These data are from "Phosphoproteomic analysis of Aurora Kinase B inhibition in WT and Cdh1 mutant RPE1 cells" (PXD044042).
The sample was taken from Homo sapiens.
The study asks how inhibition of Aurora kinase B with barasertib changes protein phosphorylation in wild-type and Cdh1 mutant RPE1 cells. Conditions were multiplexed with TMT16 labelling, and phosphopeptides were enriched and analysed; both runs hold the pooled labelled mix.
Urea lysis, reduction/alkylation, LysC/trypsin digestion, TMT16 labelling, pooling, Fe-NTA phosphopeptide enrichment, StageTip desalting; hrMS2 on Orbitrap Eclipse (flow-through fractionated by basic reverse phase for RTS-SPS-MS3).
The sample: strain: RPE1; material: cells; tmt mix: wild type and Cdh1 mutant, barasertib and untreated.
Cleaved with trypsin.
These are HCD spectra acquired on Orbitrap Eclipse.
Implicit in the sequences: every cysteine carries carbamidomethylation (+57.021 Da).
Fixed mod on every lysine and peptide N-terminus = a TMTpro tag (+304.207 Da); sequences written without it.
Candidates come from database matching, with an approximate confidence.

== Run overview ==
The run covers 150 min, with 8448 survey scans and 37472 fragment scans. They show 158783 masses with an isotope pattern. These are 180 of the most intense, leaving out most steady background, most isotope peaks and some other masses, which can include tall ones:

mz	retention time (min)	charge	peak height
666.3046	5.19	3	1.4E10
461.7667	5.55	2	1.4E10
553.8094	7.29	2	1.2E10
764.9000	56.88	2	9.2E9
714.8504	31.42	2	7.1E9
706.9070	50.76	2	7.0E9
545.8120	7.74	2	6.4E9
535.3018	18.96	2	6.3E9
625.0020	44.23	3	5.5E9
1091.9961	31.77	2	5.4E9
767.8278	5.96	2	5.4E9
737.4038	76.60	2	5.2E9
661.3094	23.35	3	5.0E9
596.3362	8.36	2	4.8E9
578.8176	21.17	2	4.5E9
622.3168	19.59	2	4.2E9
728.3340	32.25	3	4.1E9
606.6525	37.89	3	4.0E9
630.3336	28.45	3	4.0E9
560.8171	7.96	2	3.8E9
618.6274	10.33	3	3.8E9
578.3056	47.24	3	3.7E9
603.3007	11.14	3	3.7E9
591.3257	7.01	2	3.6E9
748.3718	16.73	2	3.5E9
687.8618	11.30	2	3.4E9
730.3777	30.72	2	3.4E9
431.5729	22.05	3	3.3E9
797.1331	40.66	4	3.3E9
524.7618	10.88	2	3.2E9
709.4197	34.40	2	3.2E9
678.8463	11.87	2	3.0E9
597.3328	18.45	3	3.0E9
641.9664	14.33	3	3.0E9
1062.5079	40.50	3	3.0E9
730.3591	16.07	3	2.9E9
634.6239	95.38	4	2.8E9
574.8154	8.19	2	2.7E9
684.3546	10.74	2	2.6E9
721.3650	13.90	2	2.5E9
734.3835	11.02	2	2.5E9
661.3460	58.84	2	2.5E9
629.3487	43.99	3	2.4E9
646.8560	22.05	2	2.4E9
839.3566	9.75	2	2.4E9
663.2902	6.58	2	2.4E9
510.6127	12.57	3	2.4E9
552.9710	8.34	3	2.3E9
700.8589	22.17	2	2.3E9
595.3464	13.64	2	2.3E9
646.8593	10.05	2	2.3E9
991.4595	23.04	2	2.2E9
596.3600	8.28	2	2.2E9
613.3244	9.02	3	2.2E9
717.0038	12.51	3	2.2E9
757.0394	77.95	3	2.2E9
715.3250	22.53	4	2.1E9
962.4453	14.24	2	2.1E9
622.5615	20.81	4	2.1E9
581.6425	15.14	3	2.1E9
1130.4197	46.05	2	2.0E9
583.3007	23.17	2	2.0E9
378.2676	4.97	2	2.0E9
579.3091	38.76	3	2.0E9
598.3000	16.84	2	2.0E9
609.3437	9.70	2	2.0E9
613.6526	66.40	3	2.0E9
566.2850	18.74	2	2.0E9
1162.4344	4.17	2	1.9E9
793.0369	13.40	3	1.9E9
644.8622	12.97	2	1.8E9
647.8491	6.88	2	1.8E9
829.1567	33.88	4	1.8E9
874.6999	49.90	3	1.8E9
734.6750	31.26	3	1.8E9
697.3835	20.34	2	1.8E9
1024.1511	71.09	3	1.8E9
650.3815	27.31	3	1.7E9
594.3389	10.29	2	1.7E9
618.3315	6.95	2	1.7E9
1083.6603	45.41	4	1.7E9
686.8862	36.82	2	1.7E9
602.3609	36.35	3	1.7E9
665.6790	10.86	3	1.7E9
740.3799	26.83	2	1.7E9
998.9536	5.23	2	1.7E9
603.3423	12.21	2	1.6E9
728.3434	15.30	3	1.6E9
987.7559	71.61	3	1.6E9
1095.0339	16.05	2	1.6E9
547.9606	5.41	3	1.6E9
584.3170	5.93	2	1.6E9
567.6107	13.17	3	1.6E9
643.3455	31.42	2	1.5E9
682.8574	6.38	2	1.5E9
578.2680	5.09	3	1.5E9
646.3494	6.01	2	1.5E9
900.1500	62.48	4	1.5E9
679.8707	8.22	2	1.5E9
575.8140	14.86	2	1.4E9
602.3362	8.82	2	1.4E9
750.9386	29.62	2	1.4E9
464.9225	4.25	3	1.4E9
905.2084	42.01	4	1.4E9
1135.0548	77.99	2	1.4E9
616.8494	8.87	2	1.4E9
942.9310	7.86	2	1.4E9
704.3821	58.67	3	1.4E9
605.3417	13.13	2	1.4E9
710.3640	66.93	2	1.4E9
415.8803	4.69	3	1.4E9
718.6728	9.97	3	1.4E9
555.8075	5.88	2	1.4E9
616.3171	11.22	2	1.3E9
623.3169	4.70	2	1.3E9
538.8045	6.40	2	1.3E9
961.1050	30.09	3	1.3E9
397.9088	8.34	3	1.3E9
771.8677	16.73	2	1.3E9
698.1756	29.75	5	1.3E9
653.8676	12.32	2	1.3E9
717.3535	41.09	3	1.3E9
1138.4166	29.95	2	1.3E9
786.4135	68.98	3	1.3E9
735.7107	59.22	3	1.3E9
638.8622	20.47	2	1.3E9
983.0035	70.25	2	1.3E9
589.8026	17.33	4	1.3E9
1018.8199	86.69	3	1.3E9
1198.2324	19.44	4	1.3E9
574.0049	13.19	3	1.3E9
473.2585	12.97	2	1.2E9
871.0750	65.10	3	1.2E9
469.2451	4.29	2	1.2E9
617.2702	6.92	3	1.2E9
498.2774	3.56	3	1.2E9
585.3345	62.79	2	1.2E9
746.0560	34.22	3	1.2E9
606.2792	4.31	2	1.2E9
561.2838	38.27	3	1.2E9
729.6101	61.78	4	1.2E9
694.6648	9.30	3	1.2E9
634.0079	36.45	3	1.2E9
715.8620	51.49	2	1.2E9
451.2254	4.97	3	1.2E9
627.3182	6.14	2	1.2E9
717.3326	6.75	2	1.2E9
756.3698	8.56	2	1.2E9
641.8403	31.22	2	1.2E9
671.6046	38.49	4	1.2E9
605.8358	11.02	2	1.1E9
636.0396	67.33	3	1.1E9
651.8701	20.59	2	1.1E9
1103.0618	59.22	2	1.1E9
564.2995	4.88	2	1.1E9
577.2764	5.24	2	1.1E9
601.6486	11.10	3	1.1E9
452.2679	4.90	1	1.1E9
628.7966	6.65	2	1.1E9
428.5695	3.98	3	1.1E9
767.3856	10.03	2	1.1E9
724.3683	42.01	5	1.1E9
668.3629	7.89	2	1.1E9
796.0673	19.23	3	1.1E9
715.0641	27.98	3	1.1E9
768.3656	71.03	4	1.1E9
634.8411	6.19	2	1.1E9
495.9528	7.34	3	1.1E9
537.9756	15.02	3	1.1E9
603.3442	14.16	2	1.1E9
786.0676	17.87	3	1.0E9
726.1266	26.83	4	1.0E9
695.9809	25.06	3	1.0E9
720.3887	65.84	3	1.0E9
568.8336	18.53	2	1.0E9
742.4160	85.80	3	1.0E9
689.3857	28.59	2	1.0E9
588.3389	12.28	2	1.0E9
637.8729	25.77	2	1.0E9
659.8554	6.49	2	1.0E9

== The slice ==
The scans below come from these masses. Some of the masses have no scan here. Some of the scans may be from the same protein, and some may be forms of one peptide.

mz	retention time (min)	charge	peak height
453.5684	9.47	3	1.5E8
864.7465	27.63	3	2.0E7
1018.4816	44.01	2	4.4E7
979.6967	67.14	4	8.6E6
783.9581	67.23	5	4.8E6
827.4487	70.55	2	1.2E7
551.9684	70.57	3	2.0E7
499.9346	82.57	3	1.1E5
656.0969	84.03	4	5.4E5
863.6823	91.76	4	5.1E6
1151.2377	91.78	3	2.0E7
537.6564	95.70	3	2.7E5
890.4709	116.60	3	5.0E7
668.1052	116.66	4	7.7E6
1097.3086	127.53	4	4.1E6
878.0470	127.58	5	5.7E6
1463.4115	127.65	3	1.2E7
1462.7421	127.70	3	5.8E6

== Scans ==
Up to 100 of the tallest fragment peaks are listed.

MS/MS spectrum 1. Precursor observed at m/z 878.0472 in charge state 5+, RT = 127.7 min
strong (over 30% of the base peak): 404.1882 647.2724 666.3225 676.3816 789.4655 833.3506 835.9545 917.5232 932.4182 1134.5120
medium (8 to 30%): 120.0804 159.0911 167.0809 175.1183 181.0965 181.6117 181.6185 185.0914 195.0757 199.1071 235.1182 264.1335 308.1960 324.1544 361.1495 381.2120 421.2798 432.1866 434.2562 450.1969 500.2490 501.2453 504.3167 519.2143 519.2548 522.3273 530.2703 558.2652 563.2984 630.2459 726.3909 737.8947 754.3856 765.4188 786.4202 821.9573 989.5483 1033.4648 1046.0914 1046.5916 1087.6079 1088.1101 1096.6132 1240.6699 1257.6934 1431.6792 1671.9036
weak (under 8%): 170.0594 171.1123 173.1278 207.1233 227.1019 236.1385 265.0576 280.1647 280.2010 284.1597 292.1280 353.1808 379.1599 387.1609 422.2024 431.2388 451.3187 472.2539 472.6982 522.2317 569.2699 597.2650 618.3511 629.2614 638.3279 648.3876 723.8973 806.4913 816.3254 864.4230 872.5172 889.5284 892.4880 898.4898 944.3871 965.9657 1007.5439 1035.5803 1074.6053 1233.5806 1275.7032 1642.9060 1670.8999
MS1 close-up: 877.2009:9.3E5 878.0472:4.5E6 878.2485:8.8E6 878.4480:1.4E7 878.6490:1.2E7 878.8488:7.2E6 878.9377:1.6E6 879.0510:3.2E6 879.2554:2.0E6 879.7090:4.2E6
Peak assignments:
- 175.1183: y1 +R
- 404.1882: y3 +ND
- 519.2143: y4 +D
- 647.2724: y5 +Q
- 833.3506: y6 +W
- 932.4182: y7 +V
- 1033.4648: y8 +T
- 1134.5120: y9 +T
- 1233.5806: y10 +V
- 1431.6792: y12 +PT
- 965.9657: y17^2
- 434.2562: b1 +E
- 563.2984: b2 +E
- 676.3816: b3 +I
- 789.4655: b4 +L
- 917.5232: b5 +Q
- 1240.6699: b8 +PPE
- 737.8947: b10^2 +PH
- 786.4202: b11^2 +P
- 1670.8999: b12 +V
- 835.9545: b12^2
- 989.5483: b15^2 +PPI
- 1046.0914: b16^2 +L
- 1096.6132: b17^2 +T
- 387.1609: y3-17
- 629.2614: y5-18
- 630.2459: y5-17
- 816.3254: y6-17
- 1087.6079: b17-18^2
- 1088.1101: b17-17^2
- 648.3876: a3
- 889.5284: a5
- 1642.9060: a12
- 167.0809: internal-PS-18
- 171.1123: internal-TP-28
- 181.0965: internal-TP-18
- 185.0914: internal-PS
- 199.1071: internal-TP
- 207.1233: internal-PH-28
- 227.1019: internal-PE
- 235.1182: internal-PH
- 265.0576: internal-PS(+79.97)
- 308.1960: internal-PPI
- 324.1544: internal-PPE
- 353.1808: internal-PPSA
- 421.2798: internal-PPIL
- 431.2388: internal-PHPV
- 500.2490: internal-PPSAF
- 504.3167: internal-PVPPI
- 522.3273: internal-PPILT
- 558.2652: internal-PPEPH
- 120.0804: immonium F
- 159.0911: immonium W
- 1046.5916: b16^2 M+1
- 1671.9036: b12 M+1
Call: EEILQPPEPHPVPPILTPS(+79.97)PPSAFPTVTTVWQDNDR (highly likely) / EEILQPPEPHPVPPILT(+79.97)PSPPSAFPTVTTVWQDNDR (less likely)
The peaks do not settle the modification site.
Source protein: Tyrosine-protein phosphatase non-receptor type 12 (PTPN12, Q05209)

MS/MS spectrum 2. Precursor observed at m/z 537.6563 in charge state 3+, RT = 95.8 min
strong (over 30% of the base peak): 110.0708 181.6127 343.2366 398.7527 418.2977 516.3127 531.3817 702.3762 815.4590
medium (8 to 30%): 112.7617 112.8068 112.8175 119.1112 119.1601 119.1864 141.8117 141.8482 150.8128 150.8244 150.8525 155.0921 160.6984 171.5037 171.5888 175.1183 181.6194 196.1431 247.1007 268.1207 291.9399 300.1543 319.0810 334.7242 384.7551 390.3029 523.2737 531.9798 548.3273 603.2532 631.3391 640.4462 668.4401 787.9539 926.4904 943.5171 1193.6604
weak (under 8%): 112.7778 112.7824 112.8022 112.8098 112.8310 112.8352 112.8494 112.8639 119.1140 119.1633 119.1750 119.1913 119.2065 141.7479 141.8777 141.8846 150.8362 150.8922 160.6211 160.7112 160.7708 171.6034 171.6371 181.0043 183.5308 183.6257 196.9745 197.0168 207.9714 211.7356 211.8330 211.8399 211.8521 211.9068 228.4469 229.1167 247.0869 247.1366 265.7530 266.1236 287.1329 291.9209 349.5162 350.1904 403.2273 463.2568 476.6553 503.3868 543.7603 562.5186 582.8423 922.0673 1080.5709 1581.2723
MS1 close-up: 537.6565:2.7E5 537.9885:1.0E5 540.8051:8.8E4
Peak assignments:
- 175.1183: y1 +R
- 403.2273: y3 +VE
- 516.3127: y4 +L
- 631.3391: y5 +D
- 702.3762: y6 +A
- 815.4590: y7 +L
- 943.5171: y8 +Q
- 1080.5709: y9 +H
- 1193.6604: y10 +L
- 418.2977: b1 +L
- 531.3817: b2 +L
- 668.4401: b3 +H
- 334.7242: b3^2
- 398.7527: b4^2 +Q
- 548.3273: b7^2 +LAD
- 287.1329: y2-17
- 926.4904: y8-17
- 463.2568: y8-18^2
- 390.3029: a1
- 503.3868: a2
- 640.4462: a3
- 531.9798: precursor-17^3
- 229.1167: internal-DL
- 266.1236: internal-HQ
- 300.1543: internal-LAD
- 110.0708: immonium H
Call: LLHQLADLVER (almost certain)
Source protein: Retinaldehyde dehydrogenase 3 (ALDH1A3, P47895)

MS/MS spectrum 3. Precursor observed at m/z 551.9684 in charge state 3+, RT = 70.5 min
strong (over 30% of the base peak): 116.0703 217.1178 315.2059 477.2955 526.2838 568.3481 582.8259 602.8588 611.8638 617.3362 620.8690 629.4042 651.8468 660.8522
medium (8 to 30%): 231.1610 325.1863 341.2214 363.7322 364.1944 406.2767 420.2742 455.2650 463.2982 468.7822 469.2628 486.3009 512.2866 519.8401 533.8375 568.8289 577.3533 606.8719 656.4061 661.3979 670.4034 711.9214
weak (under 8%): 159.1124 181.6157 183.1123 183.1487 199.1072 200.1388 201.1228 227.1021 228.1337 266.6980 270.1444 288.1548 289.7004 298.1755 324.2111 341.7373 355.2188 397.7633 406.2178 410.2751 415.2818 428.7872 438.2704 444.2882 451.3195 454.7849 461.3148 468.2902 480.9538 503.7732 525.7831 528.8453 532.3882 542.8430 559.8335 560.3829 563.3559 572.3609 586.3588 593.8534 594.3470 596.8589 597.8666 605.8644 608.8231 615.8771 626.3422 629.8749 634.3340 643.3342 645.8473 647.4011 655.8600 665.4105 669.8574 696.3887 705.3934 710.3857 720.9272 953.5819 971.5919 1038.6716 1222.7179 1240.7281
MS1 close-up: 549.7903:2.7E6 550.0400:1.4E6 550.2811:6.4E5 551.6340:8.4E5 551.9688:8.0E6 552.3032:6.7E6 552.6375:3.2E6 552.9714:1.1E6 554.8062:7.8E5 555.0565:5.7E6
Peak assignments:
- 116.0703: y1 +P
- 217.1178: y2 +T
- 461.3148: b1 +R
- 231.1610: b1^2
- 560.3829: b2 +V
- 364.1944: b3^2 +S(+79.97)
- 469.2628: b5^2 +PL
- 526.2838: b6^2 +N
- 582.8259: b7^2 +L
- 626.3422: b8^2 +S
- 669.8574: b9^2 +S
- 199.1072: y2-18
- 298.1755: y3-18
- 629.4042: b3-98
- 315.2059: b3-98^2
- 363.7322: b4-98^2
- 420.2742: b5-98^2
- 953.5819: b6-98
- 477.2955: b6-98^2
- 533.8375: b7-98^2
- 577.3533: b8-98^2
- 617.3362: b8-18^2
- 1240.7281: b9-98
- 620.8690: b9-98^2
- 660.8522: b9-18^2
- 670.4034: b10-98^2
- 710.3857: b10-18^2
- 720.9272: b11-98^2
- 532.3882: a2
- 183.1123: internal-LS-18
- 200.1388: internal-LN-28
- 201.1228: internal-LS
- 228.1337: internal-LN
- 270.1444: internal-LSS-18
- 288.1548: internal-LSS
- 325.1863: internal-PLN
- 438.2704: internal-PLNL
Call: RVS(+79.97)PLNLSSVTP (almost certain)
Source protein: Cell division cycle protein 23 homolog (CDC23, Q9UJX2)

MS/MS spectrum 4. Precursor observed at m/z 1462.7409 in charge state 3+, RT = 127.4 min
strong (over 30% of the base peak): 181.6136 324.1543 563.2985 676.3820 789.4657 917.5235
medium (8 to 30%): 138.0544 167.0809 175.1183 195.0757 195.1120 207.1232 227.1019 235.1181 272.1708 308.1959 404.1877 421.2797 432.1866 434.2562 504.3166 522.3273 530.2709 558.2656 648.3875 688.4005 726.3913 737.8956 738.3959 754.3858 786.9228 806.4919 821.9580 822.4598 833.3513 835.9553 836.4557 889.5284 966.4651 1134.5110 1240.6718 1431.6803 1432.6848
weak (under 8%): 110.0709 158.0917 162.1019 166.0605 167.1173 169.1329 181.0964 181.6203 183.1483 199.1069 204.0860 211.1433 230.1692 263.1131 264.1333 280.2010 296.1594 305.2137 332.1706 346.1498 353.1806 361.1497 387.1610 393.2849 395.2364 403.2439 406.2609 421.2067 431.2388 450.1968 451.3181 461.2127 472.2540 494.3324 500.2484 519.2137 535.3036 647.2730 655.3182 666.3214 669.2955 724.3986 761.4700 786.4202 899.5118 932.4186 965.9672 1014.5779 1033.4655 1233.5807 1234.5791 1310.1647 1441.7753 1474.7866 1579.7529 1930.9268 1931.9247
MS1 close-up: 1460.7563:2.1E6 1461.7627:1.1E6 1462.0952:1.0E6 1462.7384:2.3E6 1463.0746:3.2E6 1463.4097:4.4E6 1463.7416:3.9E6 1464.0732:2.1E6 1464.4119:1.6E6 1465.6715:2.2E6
Same neutral mass as scan 1, at another charge and at about the same time. Shared peaks include scan 1's y5, y6, y7, y8, y9, y10, y12 and y17^2.
Peak assignments:
- 175.1183: y1 +R
- 404.1877: y3 +ND
- 519.2137: y4 +D
- 647.2730: y5 +Q
- 833.3513: y6 +W
- 932.4186: y7 +V
- 1033.4655: y8 +T
- 1134.5110: y9 +T
- 1233.5807: y10 +V
- 1431.6803: y12 +PT
- 1930.9268: y17
- 965.9672: y17^2
- 434.2562: b1 +E
- 563.2985: b2 +E
- 676.3820: b3 +I
- 789.4657: b4 +L
- 917.5235: b5 +Q
- 1014.5779: b6 +P
- 1240.6718: b8 +PE
- 1474.7866: b10 +PH
- 737.8956: b10^2
- 786.4202: b11^2 +P
- 835.9553: b12^2 +V
- 158.0917: y1-17
- 387.1610: y3-17
- 899.5118: b5-18
- 406.2609: a1
- 535.3036: a2
- 648.3875: a3
- 761.4700: a4
- 889.5284: a5
- 167.1173: internal-PP-28
- 181.0964: internal-TP-18
- 183.1483: internal-PI-28
- 195.1120: internal-PP
- 199.1069: internal-TP
- 207.1232: internal-PH-28
- 211.1433: internal-PI
- 227.1019: internal-PE
- 235.1181: internal-PH
- 308.1959: internal-PPI
- 324.1543: internal-PPE
- 332.1706: internal-PHP
- 353.1806: internal-PPSA
- 421.2067: internal-PPEP
- 421.2797: internal-PPIL
- 431.2388: internal-PHPV
- 461.2127: internal-PEPH
- 500.2484: internal-PPSAF
- 504.3166: internal-PVPPI
- 522.3273: internal-PPILT
- 558.2656: internal-PPEPH
- 655.3182: internal-PPEPHP
- 110.0709: immonium H
- 305.2137: tag ion
- 738.3959: b10^2 M+1
- 836.4557: b12^2 M+1
- 966.4651: y17^2 M+1
- 1234.5791: y10 M+1
- 1432.6848: y12 M+1
- 1931.9247: y17 M+1
Call: EEILQPPEPHPVPPILTPS(+79.97)PPSAFPTVTTVWQDNDR (about even) / EEILQPPEPHPVPPILT(+79.97)PSPPSAFPTVTTVWQDNDR (about even)
The peaks do not settle the modification site.
Source protein: Tyrosine-protein phosphatase non-receptor type 12 (PTPN12, Q05209)

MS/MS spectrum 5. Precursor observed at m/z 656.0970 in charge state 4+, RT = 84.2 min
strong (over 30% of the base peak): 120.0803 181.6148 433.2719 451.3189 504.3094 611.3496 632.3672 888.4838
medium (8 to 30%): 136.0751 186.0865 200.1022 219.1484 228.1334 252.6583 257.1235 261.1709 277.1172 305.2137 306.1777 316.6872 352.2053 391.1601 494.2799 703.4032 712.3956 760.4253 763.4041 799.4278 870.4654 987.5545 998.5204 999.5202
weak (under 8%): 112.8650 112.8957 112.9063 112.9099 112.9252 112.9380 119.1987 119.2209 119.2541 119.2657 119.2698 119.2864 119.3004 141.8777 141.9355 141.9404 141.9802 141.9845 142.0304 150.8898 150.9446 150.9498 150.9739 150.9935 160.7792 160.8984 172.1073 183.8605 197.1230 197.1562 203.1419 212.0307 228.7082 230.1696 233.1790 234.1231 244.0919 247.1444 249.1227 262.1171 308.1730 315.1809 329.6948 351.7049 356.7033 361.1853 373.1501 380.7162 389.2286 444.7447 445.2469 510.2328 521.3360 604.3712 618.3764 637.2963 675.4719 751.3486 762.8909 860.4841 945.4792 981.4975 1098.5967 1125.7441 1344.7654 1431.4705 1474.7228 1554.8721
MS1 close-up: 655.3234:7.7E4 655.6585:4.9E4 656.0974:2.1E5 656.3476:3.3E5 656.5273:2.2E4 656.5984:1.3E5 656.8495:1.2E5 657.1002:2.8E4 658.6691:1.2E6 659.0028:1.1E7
Peak assignments:
- 451.3189: y1 +K
- 611.3496: y2 +C
- 306.1777: y2^2
- 712.3956: y3 +T
- 356.7033: y3^2
- 799.4278: y4 +S
- 870.4654: y5 +A
- 998.5204: y6 +Q
- 433.2719: b1 +Q
- 504.3094: b2 +A
- 632.3672: b3 +Q
- 703.4032: b4 +A
- 760.4253: b5 +G
- 888.4838: b6 +Q
- 987.5545: b7 +V
- 981.4975: y6-17
- 604.3712: a3
- 860.4841: a6
- 172.1073: internal-AQ-28
- 186.0865: internal-GQ
- 200.1022: internal-AQ
- 219.1484: internal-VF-28
- 228.1334: internal-QV
- 234.1231: internal-NF-28
- 244.0919: internal-EN
- 247.1444: internal-VF
- 249.1227: internal-FE-28
- 257.1235: internal-QAG
- 262.1171: internal-NF
- 277.1172: internal-FE
- 361.1853: internal-NFV
- 373.1501: internal-FEN-18
- 391.1601: internal-FEN
- 120.0803: immonium F
- 305.2137: tag ion
- 999.5202: y6 M+1
Call: QAQAGQVFENFVQASTCK (almost certain)
Source protein: Isoform 4 of [F-actin]-monooxygenase MICAL2 (MICAL2, O94851-4) (or a close relative)

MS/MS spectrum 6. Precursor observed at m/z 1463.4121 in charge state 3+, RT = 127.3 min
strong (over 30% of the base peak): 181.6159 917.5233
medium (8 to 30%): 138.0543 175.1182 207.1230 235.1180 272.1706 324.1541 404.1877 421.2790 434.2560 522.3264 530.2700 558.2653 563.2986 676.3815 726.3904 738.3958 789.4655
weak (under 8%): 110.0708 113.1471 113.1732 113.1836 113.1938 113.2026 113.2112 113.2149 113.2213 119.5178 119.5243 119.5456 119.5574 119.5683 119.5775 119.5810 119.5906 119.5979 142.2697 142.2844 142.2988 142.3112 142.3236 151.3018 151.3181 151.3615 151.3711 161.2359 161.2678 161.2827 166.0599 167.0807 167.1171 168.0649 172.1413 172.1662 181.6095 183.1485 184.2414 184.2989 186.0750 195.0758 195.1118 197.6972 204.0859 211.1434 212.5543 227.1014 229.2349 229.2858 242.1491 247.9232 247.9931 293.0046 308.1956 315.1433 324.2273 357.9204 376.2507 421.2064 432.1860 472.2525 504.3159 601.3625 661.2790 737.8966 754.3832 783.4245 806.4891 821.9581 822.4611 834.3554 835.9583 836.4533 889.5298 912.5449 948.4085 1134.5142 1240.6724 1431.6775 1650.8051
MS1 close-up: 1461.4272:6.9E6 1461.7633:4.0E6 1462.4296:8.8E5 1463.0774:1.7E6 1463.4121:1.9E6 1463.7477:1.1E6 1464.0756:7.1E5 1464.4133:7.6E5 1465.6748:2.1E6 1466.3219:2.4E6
Peak assignments:
- 175.1182: y1 +R
- 404.1877: y3 +ND
- 1134.5142: y9
- 1431.6775: y12 +PTV
- 434.2560: b1 +E
- 563.2986: b2 +E
- 676.3815: b3 +I
- 789.4655: b4 +L
- 917.5233: b5 +Q
- 1240.6724: b8 +PPE
- 737.8966: b10^2 +PH
- 835.9583: b12^2 +PV
- 889.5298: a5
- 308.1956: internal-PPI
- 324.1541: internal-PPE
- 324.2273: internal-PIL
- 421.2064: internal-PPEP
- 421.2790: internal-PPIL
- 504.3159: internal-PVPPI
- 522.3264: internal-PPILT
- 558.2653: internal-PPEPH
- 110.0708: immonium H
- 738.3958: b10^2 M+1
- 836.4533: b12^2 M+1
Call: EEILQPPEPHPVPPILTPS(+79.97)PPSAFPTVTTVWQDNDR as its M+2 isotope (about even) / EEILQPPEPHPVPPILT(+79.97)PSPPSAFPTVTTVWQDNDR as its M+2 isotope (less likely) / EEILQPPEPHPVPPILTPSPPS(+79.97)AFPTVTTVWQDNDR as its M+2 isotope (less likely)
The peaks do not settle the modification site.
Source protein: Tyrosine-protein phosphatase non-receptor type 12 (PTPN12, Q05209)

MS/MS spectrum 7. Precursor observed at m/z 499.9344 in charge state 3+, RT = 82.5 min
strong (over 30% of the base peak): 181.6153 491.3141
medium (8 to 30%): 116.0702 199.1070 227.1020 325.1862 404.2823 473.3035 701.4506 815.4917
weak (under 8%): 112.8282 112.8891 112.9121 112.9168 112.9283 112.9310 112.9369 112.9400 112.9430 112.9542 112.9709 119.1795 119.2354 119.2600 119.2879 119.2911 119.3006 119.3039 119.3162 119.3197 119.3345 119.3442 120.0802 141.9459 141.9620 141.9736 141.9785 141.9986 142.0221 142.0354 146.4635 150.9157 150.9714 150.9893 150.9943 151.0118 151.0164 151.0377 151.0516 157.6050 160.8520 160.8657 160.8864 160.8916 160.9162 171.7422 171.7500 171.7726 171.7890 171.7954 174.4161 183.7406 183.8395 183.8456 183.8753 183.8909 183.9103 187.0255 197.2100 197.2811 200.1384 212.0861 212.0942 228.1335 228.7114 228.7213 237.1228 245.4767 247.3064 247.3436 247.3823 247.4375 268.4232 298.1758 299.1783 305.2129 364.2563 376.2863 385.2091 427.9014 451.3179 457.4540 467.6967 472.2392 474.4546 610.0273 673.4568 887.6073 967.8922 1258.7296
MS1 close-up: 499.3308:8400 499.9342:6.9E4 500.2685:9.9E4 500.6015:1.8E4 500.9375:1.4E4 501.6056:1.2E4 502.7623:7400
Peak assignments:
- 116.0702: y1 +P
- 404.2823: b1 +V
- 491.3141: b2 +S
- 701.4506: b4 +PL
- 815.4917: b5 +N
- 199.1070: y2-98
- 298.1758: y3-98
- 385.2091: y4-98
- 472.2392: y5-98
- 473.3035: b2-18
- 376.2863: a1
- 673.4568: a4
- 325.1862: internal-PLN
- 305.2129: tag ion
Call: VSPLNLSSVT(+79.97)P (more likely than not) / VSPLNLSS(+79.97)VTP (less likely) / VSPLNLS(+79.97)SVTP (less likely)
The peaks do not settle the modification site.
Source protein: Cell division cycle protein 23 homolog (CDC23, Q9UJX2)

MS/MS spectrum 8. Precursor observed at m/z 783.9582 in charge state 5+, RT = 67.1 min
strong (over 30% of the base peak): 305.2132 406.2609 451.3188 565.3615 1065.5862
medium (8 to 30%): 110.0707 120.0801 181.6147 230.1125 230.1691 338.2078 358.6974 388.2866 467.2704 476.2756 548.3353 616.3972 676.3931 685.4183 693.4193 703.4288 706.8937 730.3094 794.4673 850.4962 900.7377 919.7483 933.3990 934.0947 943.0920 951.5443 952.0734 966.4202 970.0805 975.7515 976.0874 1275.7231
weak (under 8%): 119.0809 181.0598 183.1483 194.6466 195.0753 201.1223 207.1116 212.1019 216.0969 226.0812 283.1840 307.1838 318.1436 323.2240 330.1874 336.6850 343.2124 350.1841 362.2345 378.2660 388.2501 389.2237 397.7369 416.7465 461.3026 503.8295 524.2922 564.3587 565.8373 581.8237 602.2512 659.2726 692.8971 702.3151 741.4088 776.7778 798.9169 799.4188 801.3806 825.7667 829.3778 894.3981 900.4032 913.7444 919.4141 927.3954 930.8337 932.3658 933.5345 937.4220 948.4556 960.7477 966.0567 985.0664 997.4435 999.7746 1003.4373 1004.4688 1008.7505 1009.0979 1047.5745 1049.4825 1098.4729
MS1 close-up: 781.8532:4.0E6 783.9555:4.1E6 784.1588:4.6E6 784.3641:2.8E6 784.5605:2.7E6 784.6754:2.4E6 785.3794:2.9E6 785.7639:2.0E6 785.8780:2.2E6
Peak assignments:
- 451.3188: y1 +K
- 565.3615: y2 +N
- 283.1840: y2^2
- 693.4193: y3 +Q
- 794.4673: y4 +T
- 397.7369: y4^2
- 406.2609: b1 +T
- 616.3972: b3 +PL
- 703.4288: b4 +S
- 850.4962: b5 +F
- 951.5443: b6 +T
- 1065.5862: b7 +N
- 1275.7231: b9 +PL
- 706.8937: b10^2 +H
- 548.3353: y2-17
- 676.3931: y3-17
- 389.2237: y4-17^2
- 685.4183: b4-18
- 933.5345: b6-18
- 1047.5745: b7-18
- 741.4088: b11-98^2
- 798.9169: b12-98^2
- 997.4435: b15-98^2
- 1098.4729: b17-98^2
- 378.2660: a1
- 201.1223: internal-LS
- 212.1019: internal-NP
- 216.0969: internal-TN
- 230.1125: internal-TQ
- 110.0707: immonium H
- 120.0801: immonium F
- 305.2132: tag ion
- 799.4188: b12-98^2 M+1
Call: TPLSFTNPLHS(+79.97)DDS(+79.97)DSDERNSDGAVTQNK (highly likely) / TPLSFTNPLHS(+79.97)DDSDS(+79.97)DERNSDGAVTQNK (less likely)
The peaks do not settle the modification site.
Source protein: Tyrosine-protein phosphatase non-receptor type 12 (PTPN12, Q05209)

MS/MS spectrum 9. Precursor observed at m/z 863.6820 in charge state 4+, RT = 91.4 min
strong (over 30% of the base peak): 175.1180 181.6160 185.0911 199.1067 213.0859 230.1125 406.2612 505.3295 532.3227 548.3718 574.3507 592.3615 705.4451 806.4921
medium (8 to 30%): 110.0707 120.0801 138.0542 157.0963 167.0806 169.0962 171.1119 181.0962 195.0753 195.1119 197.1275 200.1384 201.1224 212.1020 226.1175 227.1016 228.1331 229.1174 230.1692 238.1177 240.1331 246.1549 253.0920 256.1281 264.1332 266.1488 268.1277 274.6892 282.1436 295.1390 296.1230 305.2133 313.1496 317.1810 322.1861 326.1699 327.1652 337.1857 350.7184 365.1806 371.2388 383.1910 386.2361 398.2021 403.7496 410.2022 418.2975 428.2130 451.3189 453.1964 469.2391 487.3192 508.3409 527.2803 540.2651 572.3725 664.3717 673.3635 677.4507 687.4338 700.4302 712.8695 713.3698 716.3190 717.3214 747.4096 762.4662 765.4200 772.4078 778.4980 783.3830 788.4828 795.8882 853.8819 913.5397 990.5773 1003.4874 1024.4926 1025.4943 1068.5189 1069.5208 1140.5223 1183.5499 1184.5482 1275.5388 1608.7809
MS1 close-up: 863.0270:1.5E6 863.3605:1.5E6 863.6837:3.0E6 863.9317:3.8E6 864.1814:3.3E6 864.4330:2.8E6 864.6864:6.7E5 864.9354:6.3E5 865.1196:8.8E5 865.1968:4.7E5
Peak assignments:
- 175.1180: y1 +R
- 322.1861: y2 +F
- 532.3227: y4 +PL
- 406.2612: b1 +T
- 505.3295: b2 +V
- 592.3615: b3 +S
- 705.4451: b4 +L
- 806.4921: b5 +T
- 990.5773: b7 +PS
- 1068.5189: y9-98
- 1183.5499: y10-98
- 487.3192: b2-18
- 574.3507: b3-18
- 687.4338: b4-18
- 788.4828: b5-18
- 677.4507: a4
- 778.4980: a5
- 264.1332: internal-PSP-18
- 282.1436: internal-PSP
- 326.1699: internal-PDL
- 383.1910: internal-TPSP
- 428.2130: internal-PTTQ
- 527.2803: internal-PTTQV
- 540.2651: internal-PDLVD
- 110.0707: immonium H
- 120.0801: immonium F
- 305.2133: tag ion
Call: TVSLTPSPTTQVETPDLVDHDNTS(+79.97)PLFR (more likely than not) / TVSLTPSPTTQVETPDLVDHDNT(+79.97)SPLFR (less likely) / TVSLTPSPTTQVET(+79.97)PDLVDHDNTSPLFR (less likely)
The peaks do not settle the modification site.
Source protein: Tyrosine-protein phosphatase non-receptor type 12 (PTPN12, Q05209)

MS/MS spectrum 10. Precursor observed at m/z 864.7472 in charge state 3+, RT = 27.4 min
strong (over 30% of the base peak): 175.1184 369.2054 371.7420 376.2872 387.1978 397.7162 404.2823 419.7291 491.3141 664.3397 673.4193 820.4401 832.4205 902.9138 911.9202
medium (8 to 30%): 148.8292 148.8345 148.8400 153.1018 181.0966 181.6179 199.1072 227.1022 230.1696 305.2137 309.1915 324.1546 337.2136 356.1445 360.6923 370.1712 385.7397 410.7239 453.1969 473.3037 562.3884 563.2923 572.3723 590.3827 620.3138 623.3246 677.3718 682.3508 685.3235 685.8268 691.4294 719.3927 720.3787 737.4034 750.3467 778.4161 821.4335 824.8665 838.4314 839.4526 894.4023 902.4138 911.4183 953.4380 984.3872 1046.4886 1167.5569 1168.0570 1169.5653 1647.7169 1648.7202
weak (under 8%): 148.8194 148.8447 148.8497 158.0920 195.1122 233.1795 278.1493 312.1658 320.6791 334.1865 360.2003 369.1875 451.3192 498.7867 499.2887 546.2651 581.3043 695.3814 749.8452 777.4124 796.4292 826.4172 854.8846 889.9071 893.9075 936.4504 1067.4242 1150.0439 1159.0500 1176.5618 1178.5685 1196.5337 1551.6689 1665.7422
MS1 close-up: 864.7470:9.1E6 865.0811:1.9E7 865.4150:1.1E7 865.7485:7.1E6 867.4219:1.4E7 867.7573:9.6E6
Peak assignments:
- 175.1184: y1 +R
- 387.1978: y3 +PD
- 320.6791: y5^2 +PR
- 737.4034: y6 +P
- 369.2054: y6^2
- 419.7291: y7^2 +T
- 685.3235: y12^2
- 749.8452: y13^2 +E
- 911.4183: y16^2 +PPE
- 404.2823: b1 +V
- 491.3141: b2 +S
- 590.3827: b3 +V
- 158.0920: y1-17
- 369.1875: y3-18
- 370.1712: y3-17
- 623.3246: y5-17
- 312.1658: y5-17^2
- 719.3927: y6-18
- 720.3787: y6-17
- 360.2003: y6-18^2
- 360.6923: y6-17^2
- 820.4401: y7-18
- 410.7239: y7-18^2
- 936.4504: y8-17
- 902.4138: y16-18^2
- 902.9138: y16-17^2
- 473.3037: b2-18
- 572.3723: b3-18
- 673.4193: b4-98
- 376.2872: a1
- 562.3884: a3
- 181.0966: internal-TP-18
- 195.1122: internal-PP
- 199.1072: internal-TP
- 227.1022: internal-PE
- 324.1546: internal-PPE
- 356.1445: internal-PEE
- 453.1969: internal-PPEE
- 563.2923: internal-PPRPD
- 305.2137: tag ion
- 685.8268: y12^2 M+1
- 750.3467: y13^2 M+1
Call: VSVT(+79.97)PPEESQNSDTPPRPDR (almost certain)
Source protein: Tyrosine-protein phosphatase non-receptor type 12 (PTPN12, Q05209)

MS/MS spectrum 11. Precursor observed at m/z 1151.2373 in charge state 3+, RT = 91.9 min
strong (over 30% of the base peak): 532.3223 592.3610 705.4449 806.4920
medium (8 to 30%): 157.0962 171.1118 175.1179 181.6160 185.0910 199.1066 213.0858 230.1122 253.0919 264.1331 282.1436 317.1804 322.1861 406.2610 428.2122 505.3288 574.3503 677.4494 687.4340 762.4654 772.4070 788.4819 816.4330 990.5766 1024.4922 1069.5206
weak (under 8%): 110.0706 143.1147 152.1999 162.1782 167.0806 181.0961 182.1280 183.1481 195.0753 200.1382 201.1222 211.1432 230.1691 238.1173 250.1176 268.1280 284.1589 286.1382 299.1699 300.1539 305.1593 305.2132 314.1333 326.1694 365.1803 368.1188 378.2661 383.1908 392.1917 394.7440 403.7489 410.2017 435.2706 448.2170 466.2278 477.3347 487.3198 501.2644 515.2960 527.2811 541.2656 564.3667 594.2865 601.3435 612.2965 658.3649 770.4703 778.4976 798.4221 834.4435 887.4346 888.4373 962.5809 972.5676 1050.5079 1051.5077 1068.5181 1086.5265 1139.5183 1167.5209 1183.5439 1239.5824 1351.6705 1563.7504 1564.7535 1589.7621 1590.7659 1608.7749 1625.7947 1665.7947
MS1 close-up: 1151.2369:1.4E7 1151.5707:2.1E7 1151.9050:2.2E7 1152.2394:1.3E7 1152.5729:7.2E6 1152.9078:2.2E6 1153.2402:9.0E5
Peak assignments:
- 175.1179: y1 +R
- 322.1861: y2 +F
- 435.2706: y3 +L
- 532.3223: y4 +P
- 834.4435: y7 +NTS
- 1086.5265: y9 +HD
- 1625.7947: y14
- 406.2610: b1 +T
- 505.3288: b2 +V
- 592.3610: b3 +S
- 705.4449: b4 +L
- 806.4920: b5 +T
- 990.5766: b7 +PS
- 305.1593: y2-17
- 515.2960: y4-17
- 601.3435: y5-18
- 816.4330: y7-18
- 1068.5181: y9-18
- 1183.5439: y10-18
- 1608.7749: y14-17
- 487.3198: b2-18
- 574.3503: b3-18
- 687.4340: b4-18
- 788.4819: b5-18
- 972.5676: b7-18
- 1351.6705: b10-18
- 378.2661: a1
- 477.3347: a2
- 564.3667: a3
- 677.4494: a4
- 778.4976: a5
- 962.5809: a7
- 157.0962: internal-PS-28
- 167.0806: internal-PS-18
- 171.1118: internal-TP-28
- 181.0961: internal-TP-18
- 183.1481: internal-PL-28
- 185.0910: internal-PS
- 199.1066: internal-TP
- 201.1222: internal-SL
- 211.1432: internal-PL
- 213.0858: internal-PD
- 230.1122: internal-TQ
- 253.0919: internal-DH
- 264.1331: internal-PSP-18
- 268.1280: internal-TPS-18
- 282.1436: internal-PSP
- 286.1382: internal-TPS
- 314.1333: internal-TPD
- 326.1694: internal-PDL
- 368.1188: internal-DHD
- 383.1908: internal-TPSP
- 110.0706: immonium H
- 305.2132: tag ion
- 1069.5206: y9-18 M+1
Call: TVSLTPSPT(+79.97)TQVETPDLVDHDNTSPLFR (less likely) / TVSLTPSPTT(+79.97)QVETPDLVDHDNTSPLFR (less likely) / TVSLTPSPTTQVET(+79.97)PDLVDHDNTSPLFR (less likely) / TVSLTPS(+79.97)PTTQVETPDLVDHDNTSPLFR (less likely)
The peaks do not settle the modification site.
Source protein: Tyrosine-protein phosphatase non-receptor type 12 (PTPN12, Q05209)

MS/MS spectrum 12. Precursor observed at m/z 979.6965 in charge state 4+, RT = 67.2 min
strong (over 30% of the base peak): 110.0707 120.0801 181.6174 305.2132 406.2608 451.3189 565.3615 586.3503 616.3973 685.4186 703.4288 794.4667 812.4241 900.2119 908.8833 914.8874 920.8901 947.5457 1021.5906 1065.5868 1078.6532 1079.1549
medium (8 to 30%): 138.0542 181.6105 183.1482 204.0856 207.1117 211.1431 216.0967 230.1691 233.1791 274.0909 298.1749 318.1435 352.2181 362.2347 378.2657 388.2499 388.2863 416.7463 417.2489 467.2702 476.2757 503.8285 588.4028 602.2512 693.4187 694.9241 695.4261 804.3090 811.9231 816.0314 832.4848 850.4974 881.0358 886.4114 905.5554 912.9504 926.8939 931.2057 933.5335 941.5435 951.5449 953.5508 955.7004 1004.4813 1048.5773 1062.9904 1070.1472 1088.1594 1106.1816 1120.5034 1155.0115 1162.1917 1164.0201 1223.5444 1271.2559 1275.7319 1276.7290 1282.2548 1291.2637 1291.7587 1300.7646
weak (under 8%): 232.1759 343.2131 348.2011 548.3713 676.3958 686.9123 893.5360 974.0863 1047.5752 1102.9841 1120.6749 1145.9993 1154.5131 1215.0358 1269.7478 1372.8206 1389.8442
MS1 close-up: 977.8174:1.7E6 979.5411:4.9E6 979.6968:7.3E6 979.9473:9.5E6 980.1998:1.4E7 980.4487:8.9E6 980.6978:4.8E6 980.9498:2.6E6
The same neutral mass as scan 8, in a different charge state and at about the same time. Shared peaks include scan 8's b5, b6, b7, b9, y1, y2, y3 and y4.
Peak assignments:
- 451.3189: y1 +K
- 565.3615: y2 +N
- 693.4187: y3 +Q
- 794.4667: y4 +T
- 893.5360: y5 +V
- 1021.5906: y7 +GA
- 811.9231: y12^2
- 912.9504: y14^2 +SD
- 406.2608: b1 +T
- 616.3973: b3 +PL
- 703.4288: b4 +S
- 850.4974: b5 +F
- 951.5449: b6 +T
- 1065.5868: b7 +N
- 1275.7319: b9 +PL
- 676.3958: y3-17
- 947.5457: y6-17
- 685.4186: b4-18
- 832.4848: b5-18
- 933.5335: b6-18
- 1047.5752: b7-18
- 378.2657: a1
- 588.4028: a3
- 298.1749: internal-PLS
- 348.2011: internal-PLH
- 110.0707: immonium H
- 120.0801: immonium F
- 305.2132: tag ion
- 812.4241: y12^2 M+1
- 1048.5773: b7-18 M+1
- 1276.7290: b9 M+1
Call: TPLSFTNPLHS(+79.97)DDS(+79.97)DSDERNSDGAVTQNK (highly likely) / TPLSFTNPLHS(+79.97)DDSDS(+79.97)DERNSDGAVTQNK (less likely)
The peaks do not settle the modification site.
Source protein: Tyrosine-protein phosphatase non-receptor type 12 (PTPN12, Q05209)

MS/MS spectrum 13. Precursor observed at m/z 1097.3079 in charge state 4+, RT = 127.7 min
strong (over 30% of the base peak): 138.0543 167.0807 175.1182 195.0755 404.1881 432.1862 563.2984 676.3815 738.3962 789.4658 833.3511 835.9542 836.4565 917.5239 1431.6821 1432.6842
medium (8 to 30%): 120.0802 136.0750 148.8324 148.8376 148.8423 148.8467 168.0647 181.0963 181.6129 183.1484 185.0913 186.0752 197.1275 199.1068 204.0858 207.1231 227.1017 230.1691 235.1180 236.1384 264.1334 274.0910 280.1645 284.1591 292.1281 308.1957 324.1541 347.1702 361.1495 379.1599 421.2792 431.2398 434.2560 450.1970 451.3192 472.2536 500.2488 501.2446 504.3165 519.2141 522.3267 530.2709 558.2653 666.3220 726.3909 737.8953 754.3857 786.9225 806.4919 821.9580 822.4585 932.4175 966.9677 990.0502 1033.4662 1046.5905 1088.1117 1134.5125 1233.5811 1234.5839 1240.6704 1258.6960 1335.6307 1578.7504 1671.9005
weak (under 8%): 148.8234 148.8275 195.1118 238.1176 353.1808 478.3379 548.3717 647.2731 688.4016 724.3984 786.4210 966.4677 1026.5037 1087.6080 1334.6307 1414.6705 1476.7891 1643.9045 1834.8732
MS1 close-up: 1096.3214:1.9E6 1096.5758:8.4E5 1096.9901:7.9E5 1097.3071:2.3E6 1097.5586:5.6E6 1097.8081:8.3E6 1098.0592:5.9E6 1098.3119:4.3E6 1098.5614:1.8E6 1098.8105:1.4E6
Same neutral mass as scan 1, at another charge and at about the same time. A modification may sit on another residue here, which would move the fragments between the two sites. Recurring here: that scan's y4, y5, y6, y7, y8, y9, y10 and y12.
Peak assignments:
- 175.1182: y1 +R
- 404.1881: y3 +ND
- 519.2141: y4 +D
- 647.2731: y5 +Q
- 833.3511: y6 +W
- 932.4175: y7 +V
- 1033.4662: y8 +T
- 1134.5125: y9 +T
- 1233.5811: y10 +V
- 1334.6307: y11 +T
- 1431.6821: y12 +P
- 1578.7504: y13 +F
- 434.2560: b1 +E
- 563.2984: b2 +E
- 676.3815: b3 +I
- 789.4658: b4 +L
- 917.5239: b5 +Q
- 1240.6704: b8 +PPE
- 737.8953: b10^2 +PH
- 786.4210: b11^2 +P
- 835.9542: b12^2 +V
- 1087.6080: b17-98^2
- 308.1957: internal-PPI
- 324.1541: internal-PPE
- 353.1808: internal-PPSA
- 421.2792: internal-PPIL
- 431.2398: internal-PHPV
- 500.2488: internal-PPSAF
- 504.3165: internal-PVPPI
- 558.2653: internal-PPEPH
- 120.0802: immonium F
- 738.3962: b10^2 M+1
- 786.9225: b11^2 M+1
- 836.4565: b12^2 M+1
- 1088.1117: b17-98^2 M+1
- 1234.5839: y10 M+1
- 1335.6307: y11 M+1
- 1432.6842: y12 M+1
Call: EEILQPPEPHPVPPILT(+79.97)PSPPSAFPTVTTVWQDNDR (about even) / EEILQPPEPHPVPPILTPS(+79.97)PPSAFPTVTTVWQDNDR (less likely) / EEILQPPEPHPVPPILTPSPPS(+79.97)AFPTVTTVWQDNDR (less likely)
The peaks do not settle the modification site.
Source protein: Tyrosine-protein phosphatase non-receptor type 12 (PTPN12, Q05209)

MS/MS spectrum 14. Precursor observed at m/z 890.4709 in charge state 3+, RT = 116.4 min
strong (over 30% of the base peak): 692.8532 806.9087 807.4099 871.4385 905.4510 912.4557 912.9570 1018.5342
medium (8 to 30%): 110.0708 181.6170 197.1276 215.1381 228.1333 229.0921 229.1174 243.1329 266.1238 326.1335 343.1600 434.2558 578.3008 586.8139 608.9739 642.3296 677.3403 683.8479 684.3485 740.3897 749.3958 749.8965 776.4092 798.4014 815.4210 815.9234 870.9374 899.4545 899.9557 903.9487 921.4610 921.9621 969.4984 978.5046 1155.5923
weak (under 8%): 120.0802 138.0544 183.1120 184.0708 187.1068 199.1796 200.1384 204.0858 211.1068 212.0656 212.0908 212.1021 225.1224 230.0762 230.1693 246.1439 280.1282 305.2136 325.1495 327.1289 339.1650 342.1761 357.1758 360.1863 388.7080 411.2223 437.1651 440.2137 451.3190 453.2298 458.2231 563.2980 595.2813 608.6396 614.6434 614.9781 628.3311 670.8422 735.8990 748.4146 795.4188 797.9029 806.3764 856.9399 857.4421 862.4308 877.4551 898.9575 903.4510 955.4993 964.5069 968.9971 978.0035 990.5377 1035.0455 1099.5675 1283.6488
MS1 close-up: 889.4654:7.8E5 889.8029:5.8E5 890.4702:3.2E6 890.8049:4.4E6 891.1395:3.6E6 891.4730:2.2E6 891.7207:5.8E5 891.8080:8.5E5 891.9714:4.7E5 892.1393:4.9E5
Peak assignments:
- 246.1439: y2 +NL
- 360.1863: y3 +N
- 434.2558: b1 +E
- 563.2980: b2 +E
- 677.3403: b3 +N
- 776.4092: b4 +V
- 905.4510: b5 +E
- 1018.5342: b6 +I
- 1155.5923: b7 +H
- 578.3008: b7^2
- 1283.6488: b8 +Q
- 642.3296: b8^2
- 692.8532: b9^2 +T
- 749.3958: b10^2 +L
- 806.9087: b11^2 +D
- 870.9374: b12^2 +Q
- 921.4610: b13^2 +T
- 978.0035: b14^2 +L
- 228.1333: y2-18
- 229.1174: y2-17
- 342.1761: y3-18
- 343.1600: y3-17
- 683.8479: b9-18^2
- 740.3897: b10-18^2
- 797.9029: b11-18^2
- 798.4014: b11-17^2
- 862.4308: b12-17^2
- 912.4557: b13-18^2
- 968.9971: b14-18^2
- 969.4984: b14-17^2
- 748.4146: a4
- 877.4551: a5
- 990.5377: a6
- 197.1276: internal-TL-18
- 215.1381: internal-TL
- 225.1224: internal-EI-18
- 229.0921: internal-NN
- 243.1329: internal-EI
- 266.1238: internal-HQ
- 357.1758: internal-LDQ
- 458.2231: internal-QTLD
- 110.0708: immonium H
- 305.2136: tag ion
- 684.3485: b9-18^2 M+1
- 749.8965: b10^2 M+1
- 807.4099: b11^2 M+1
- 871.4385: b12^2 M+1
- 912.9570: b13-18^2 M+1
- 921.9621: b13^2 M+1
- 978.5046: b14^2 M+1
Call: EENVEIHQTLDQTLLELNNL (almost certain)
Source protein: Isoform 2 of Tropomyosin beta chain (TPM2, P07951-2) (or a close relative)

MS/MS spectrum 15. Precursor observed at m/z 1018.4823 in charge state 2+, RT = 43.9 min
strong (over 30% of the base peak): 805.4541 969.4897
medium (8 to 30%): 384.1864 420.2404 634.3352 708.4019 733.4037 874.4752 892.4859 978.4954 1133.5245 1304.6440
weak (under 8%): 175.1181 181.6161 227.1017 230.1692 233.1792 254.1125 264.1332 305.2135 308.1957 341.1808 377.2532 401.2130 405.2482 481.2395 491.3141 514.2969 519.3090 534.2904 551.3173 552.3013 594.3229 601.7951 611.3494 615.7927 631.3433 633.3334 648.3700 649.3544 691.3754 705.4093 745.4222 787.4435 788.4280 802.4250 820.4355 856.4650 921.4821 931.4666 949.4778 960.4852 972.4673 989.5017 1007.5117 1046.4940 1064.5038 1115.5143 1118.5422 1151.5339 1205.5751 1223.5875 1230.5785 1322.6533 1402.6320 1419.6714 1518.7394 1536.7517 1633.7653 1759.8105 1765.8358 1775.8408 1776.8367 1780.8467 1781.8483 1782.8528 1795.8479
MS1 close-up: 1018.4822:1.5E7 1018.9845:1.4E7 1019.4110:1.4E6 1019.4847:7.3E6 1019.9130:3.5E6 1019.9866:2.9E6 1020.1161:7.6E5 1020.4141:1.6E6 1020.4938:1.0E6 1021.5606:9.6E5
Peak assignments:
- 175.1181: y1 +R
- 401.2130: y3 +PE
- 514.2969: y4 +L
- 611.3494: y5 +P
- 708.4019: y6 +P
- 805.4541: y7 +P
- 1402.6320: y12
- 420.2404: b1 +D
- 519.3090: b2 +V
- 634.3352: b3 +D
- 733.4037: b4 +V
- 820.4355: b5 +S
- 949.4778: b6 +E
- 1064.5038: b7 +D
- 384.1864: y3-17
- 594.3229: y5-17
- 691.3754: y6-17
- 787.4435: y7-18
- 788.4280: y7-17
- 874.4752: y8-98
- 989.5017: y9-98
- 1118.5422: y10-98
- 1205.5751: y11-98
- 1304.6440: y12-98
- 1419.6714: y13-98
- 1518.7394: y14-98
- 802.4250: b5-18
- 931.4666: b6-18
- 1046.4940: b7-18
- 1133.5245: b8-98
- 1230.5785: b9-98
- 491.3141: a2
- 705.4093: a4
- 921.4821: a6
- 969.4897: precursor-98^2
- 227.1017: internal-PE
- 308.1957: internal-PPL
- 405.2482: internal-PPPL
- 534.2904: internal-PPLPE
- 631.3433: internal-PPPLPE
- 305.2135: tag ion
Call: DVDVSEDS(+79.97)PPPLPER (almost certain)
Source protein: Tyrosine-protein phosphatase non-receptor type 12 (PTPN12, Q05209)

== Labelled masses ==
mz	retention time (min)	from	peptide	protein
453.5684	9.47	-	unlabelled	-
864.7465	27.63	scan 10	VSVT(+79.97)PPEESQNSDTPPRPDR	PTPN12
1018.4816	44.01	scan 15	DVDVSEDS(+79.97)PPPLPER	PTPN12
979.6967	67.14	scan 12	TPLSFTNPLHS(+79.97)DDS(+79.97)DSDERNSDGAVTQNK (site uncertain)	PTPN12
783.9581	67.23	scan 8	TPLSFTNPLHS(+79.97)DDS(+79.97)DSDERNSDGAVTQNK (site uncertain)	PTPN12
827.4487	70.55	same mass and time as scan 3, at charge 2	RVS(+79.97)PLNLSSVTP	CDC23
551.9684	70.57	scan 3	RVS(+79.97)PLNLSSVTP	CDC23
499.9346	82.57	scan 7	VSPLNLSSVT(+79.97)P (site uncertain)	CDC23
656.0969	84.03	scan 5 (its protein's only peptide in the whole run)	QAQAGQVFENFVQASTCK	MICAL2 (or a close relative) (rests on one peptide)
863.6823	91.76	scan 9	TVSLTPSPTTQVETPDLVDHDNTS(+79.97)PLFR (site uncertain)	PTPN12
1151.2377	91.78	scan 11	TVSLTPSPT(+79.97)TQVETPDLVDHDNTSPLFR (site uncertain)	PTPN12
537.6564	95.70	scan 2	LLHQLADLVER	ALDH1A3
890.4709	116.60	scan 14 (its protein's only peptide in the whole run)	EENVEIHQTLDQTLLELNNL	TPM2 (or a close relative) (rests on one peptide)
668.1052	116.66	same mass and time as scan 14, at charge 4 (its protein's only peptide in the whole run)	EENVEIHQTLDQTLLELNNL	TPM2 (or a close relative) (rests on one peptide)
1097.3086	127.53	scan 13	EEILQPPEPHPVPPILT(+79.97)PSPPSAFPTVTTVWQDNDR (site uncertain)	PTPN12
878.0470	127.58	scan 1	EEILQPPEPHPVPPILTPS(+79.97)PPSAFPTVTTVWQDNDR (site uncertain)	PTPN12
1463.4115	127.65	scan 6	EEILQPPEPHPVPPILTPS(+79.97)PPSAFPTVTTVWQDNDR as its M+2 isotope (site uncertain)	PTPN12
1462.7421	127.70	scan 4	EEILQPPEPHPVPPILTPS(+79.97)PPSAFPTVTTVWQDNDR (site uncertain)	PTPN12

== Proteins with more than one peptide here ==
- Scans 1, 4, 6, 8, 9, 10, 11, 12, 13 and 15: 5 peptides of Tyrosine-protein phosphatase non-receptor type 12 (PTPN12, Q05209). These scans cover residues 351-386, 506-525, 565-621 and 666-680 of its 780 residues.
- Scans 3 and 7: 2 peptides of Cell division cycle protein 23 homolog (CDC23, Q9UJX2). These scans cover residues 586-597 of its 597 residues.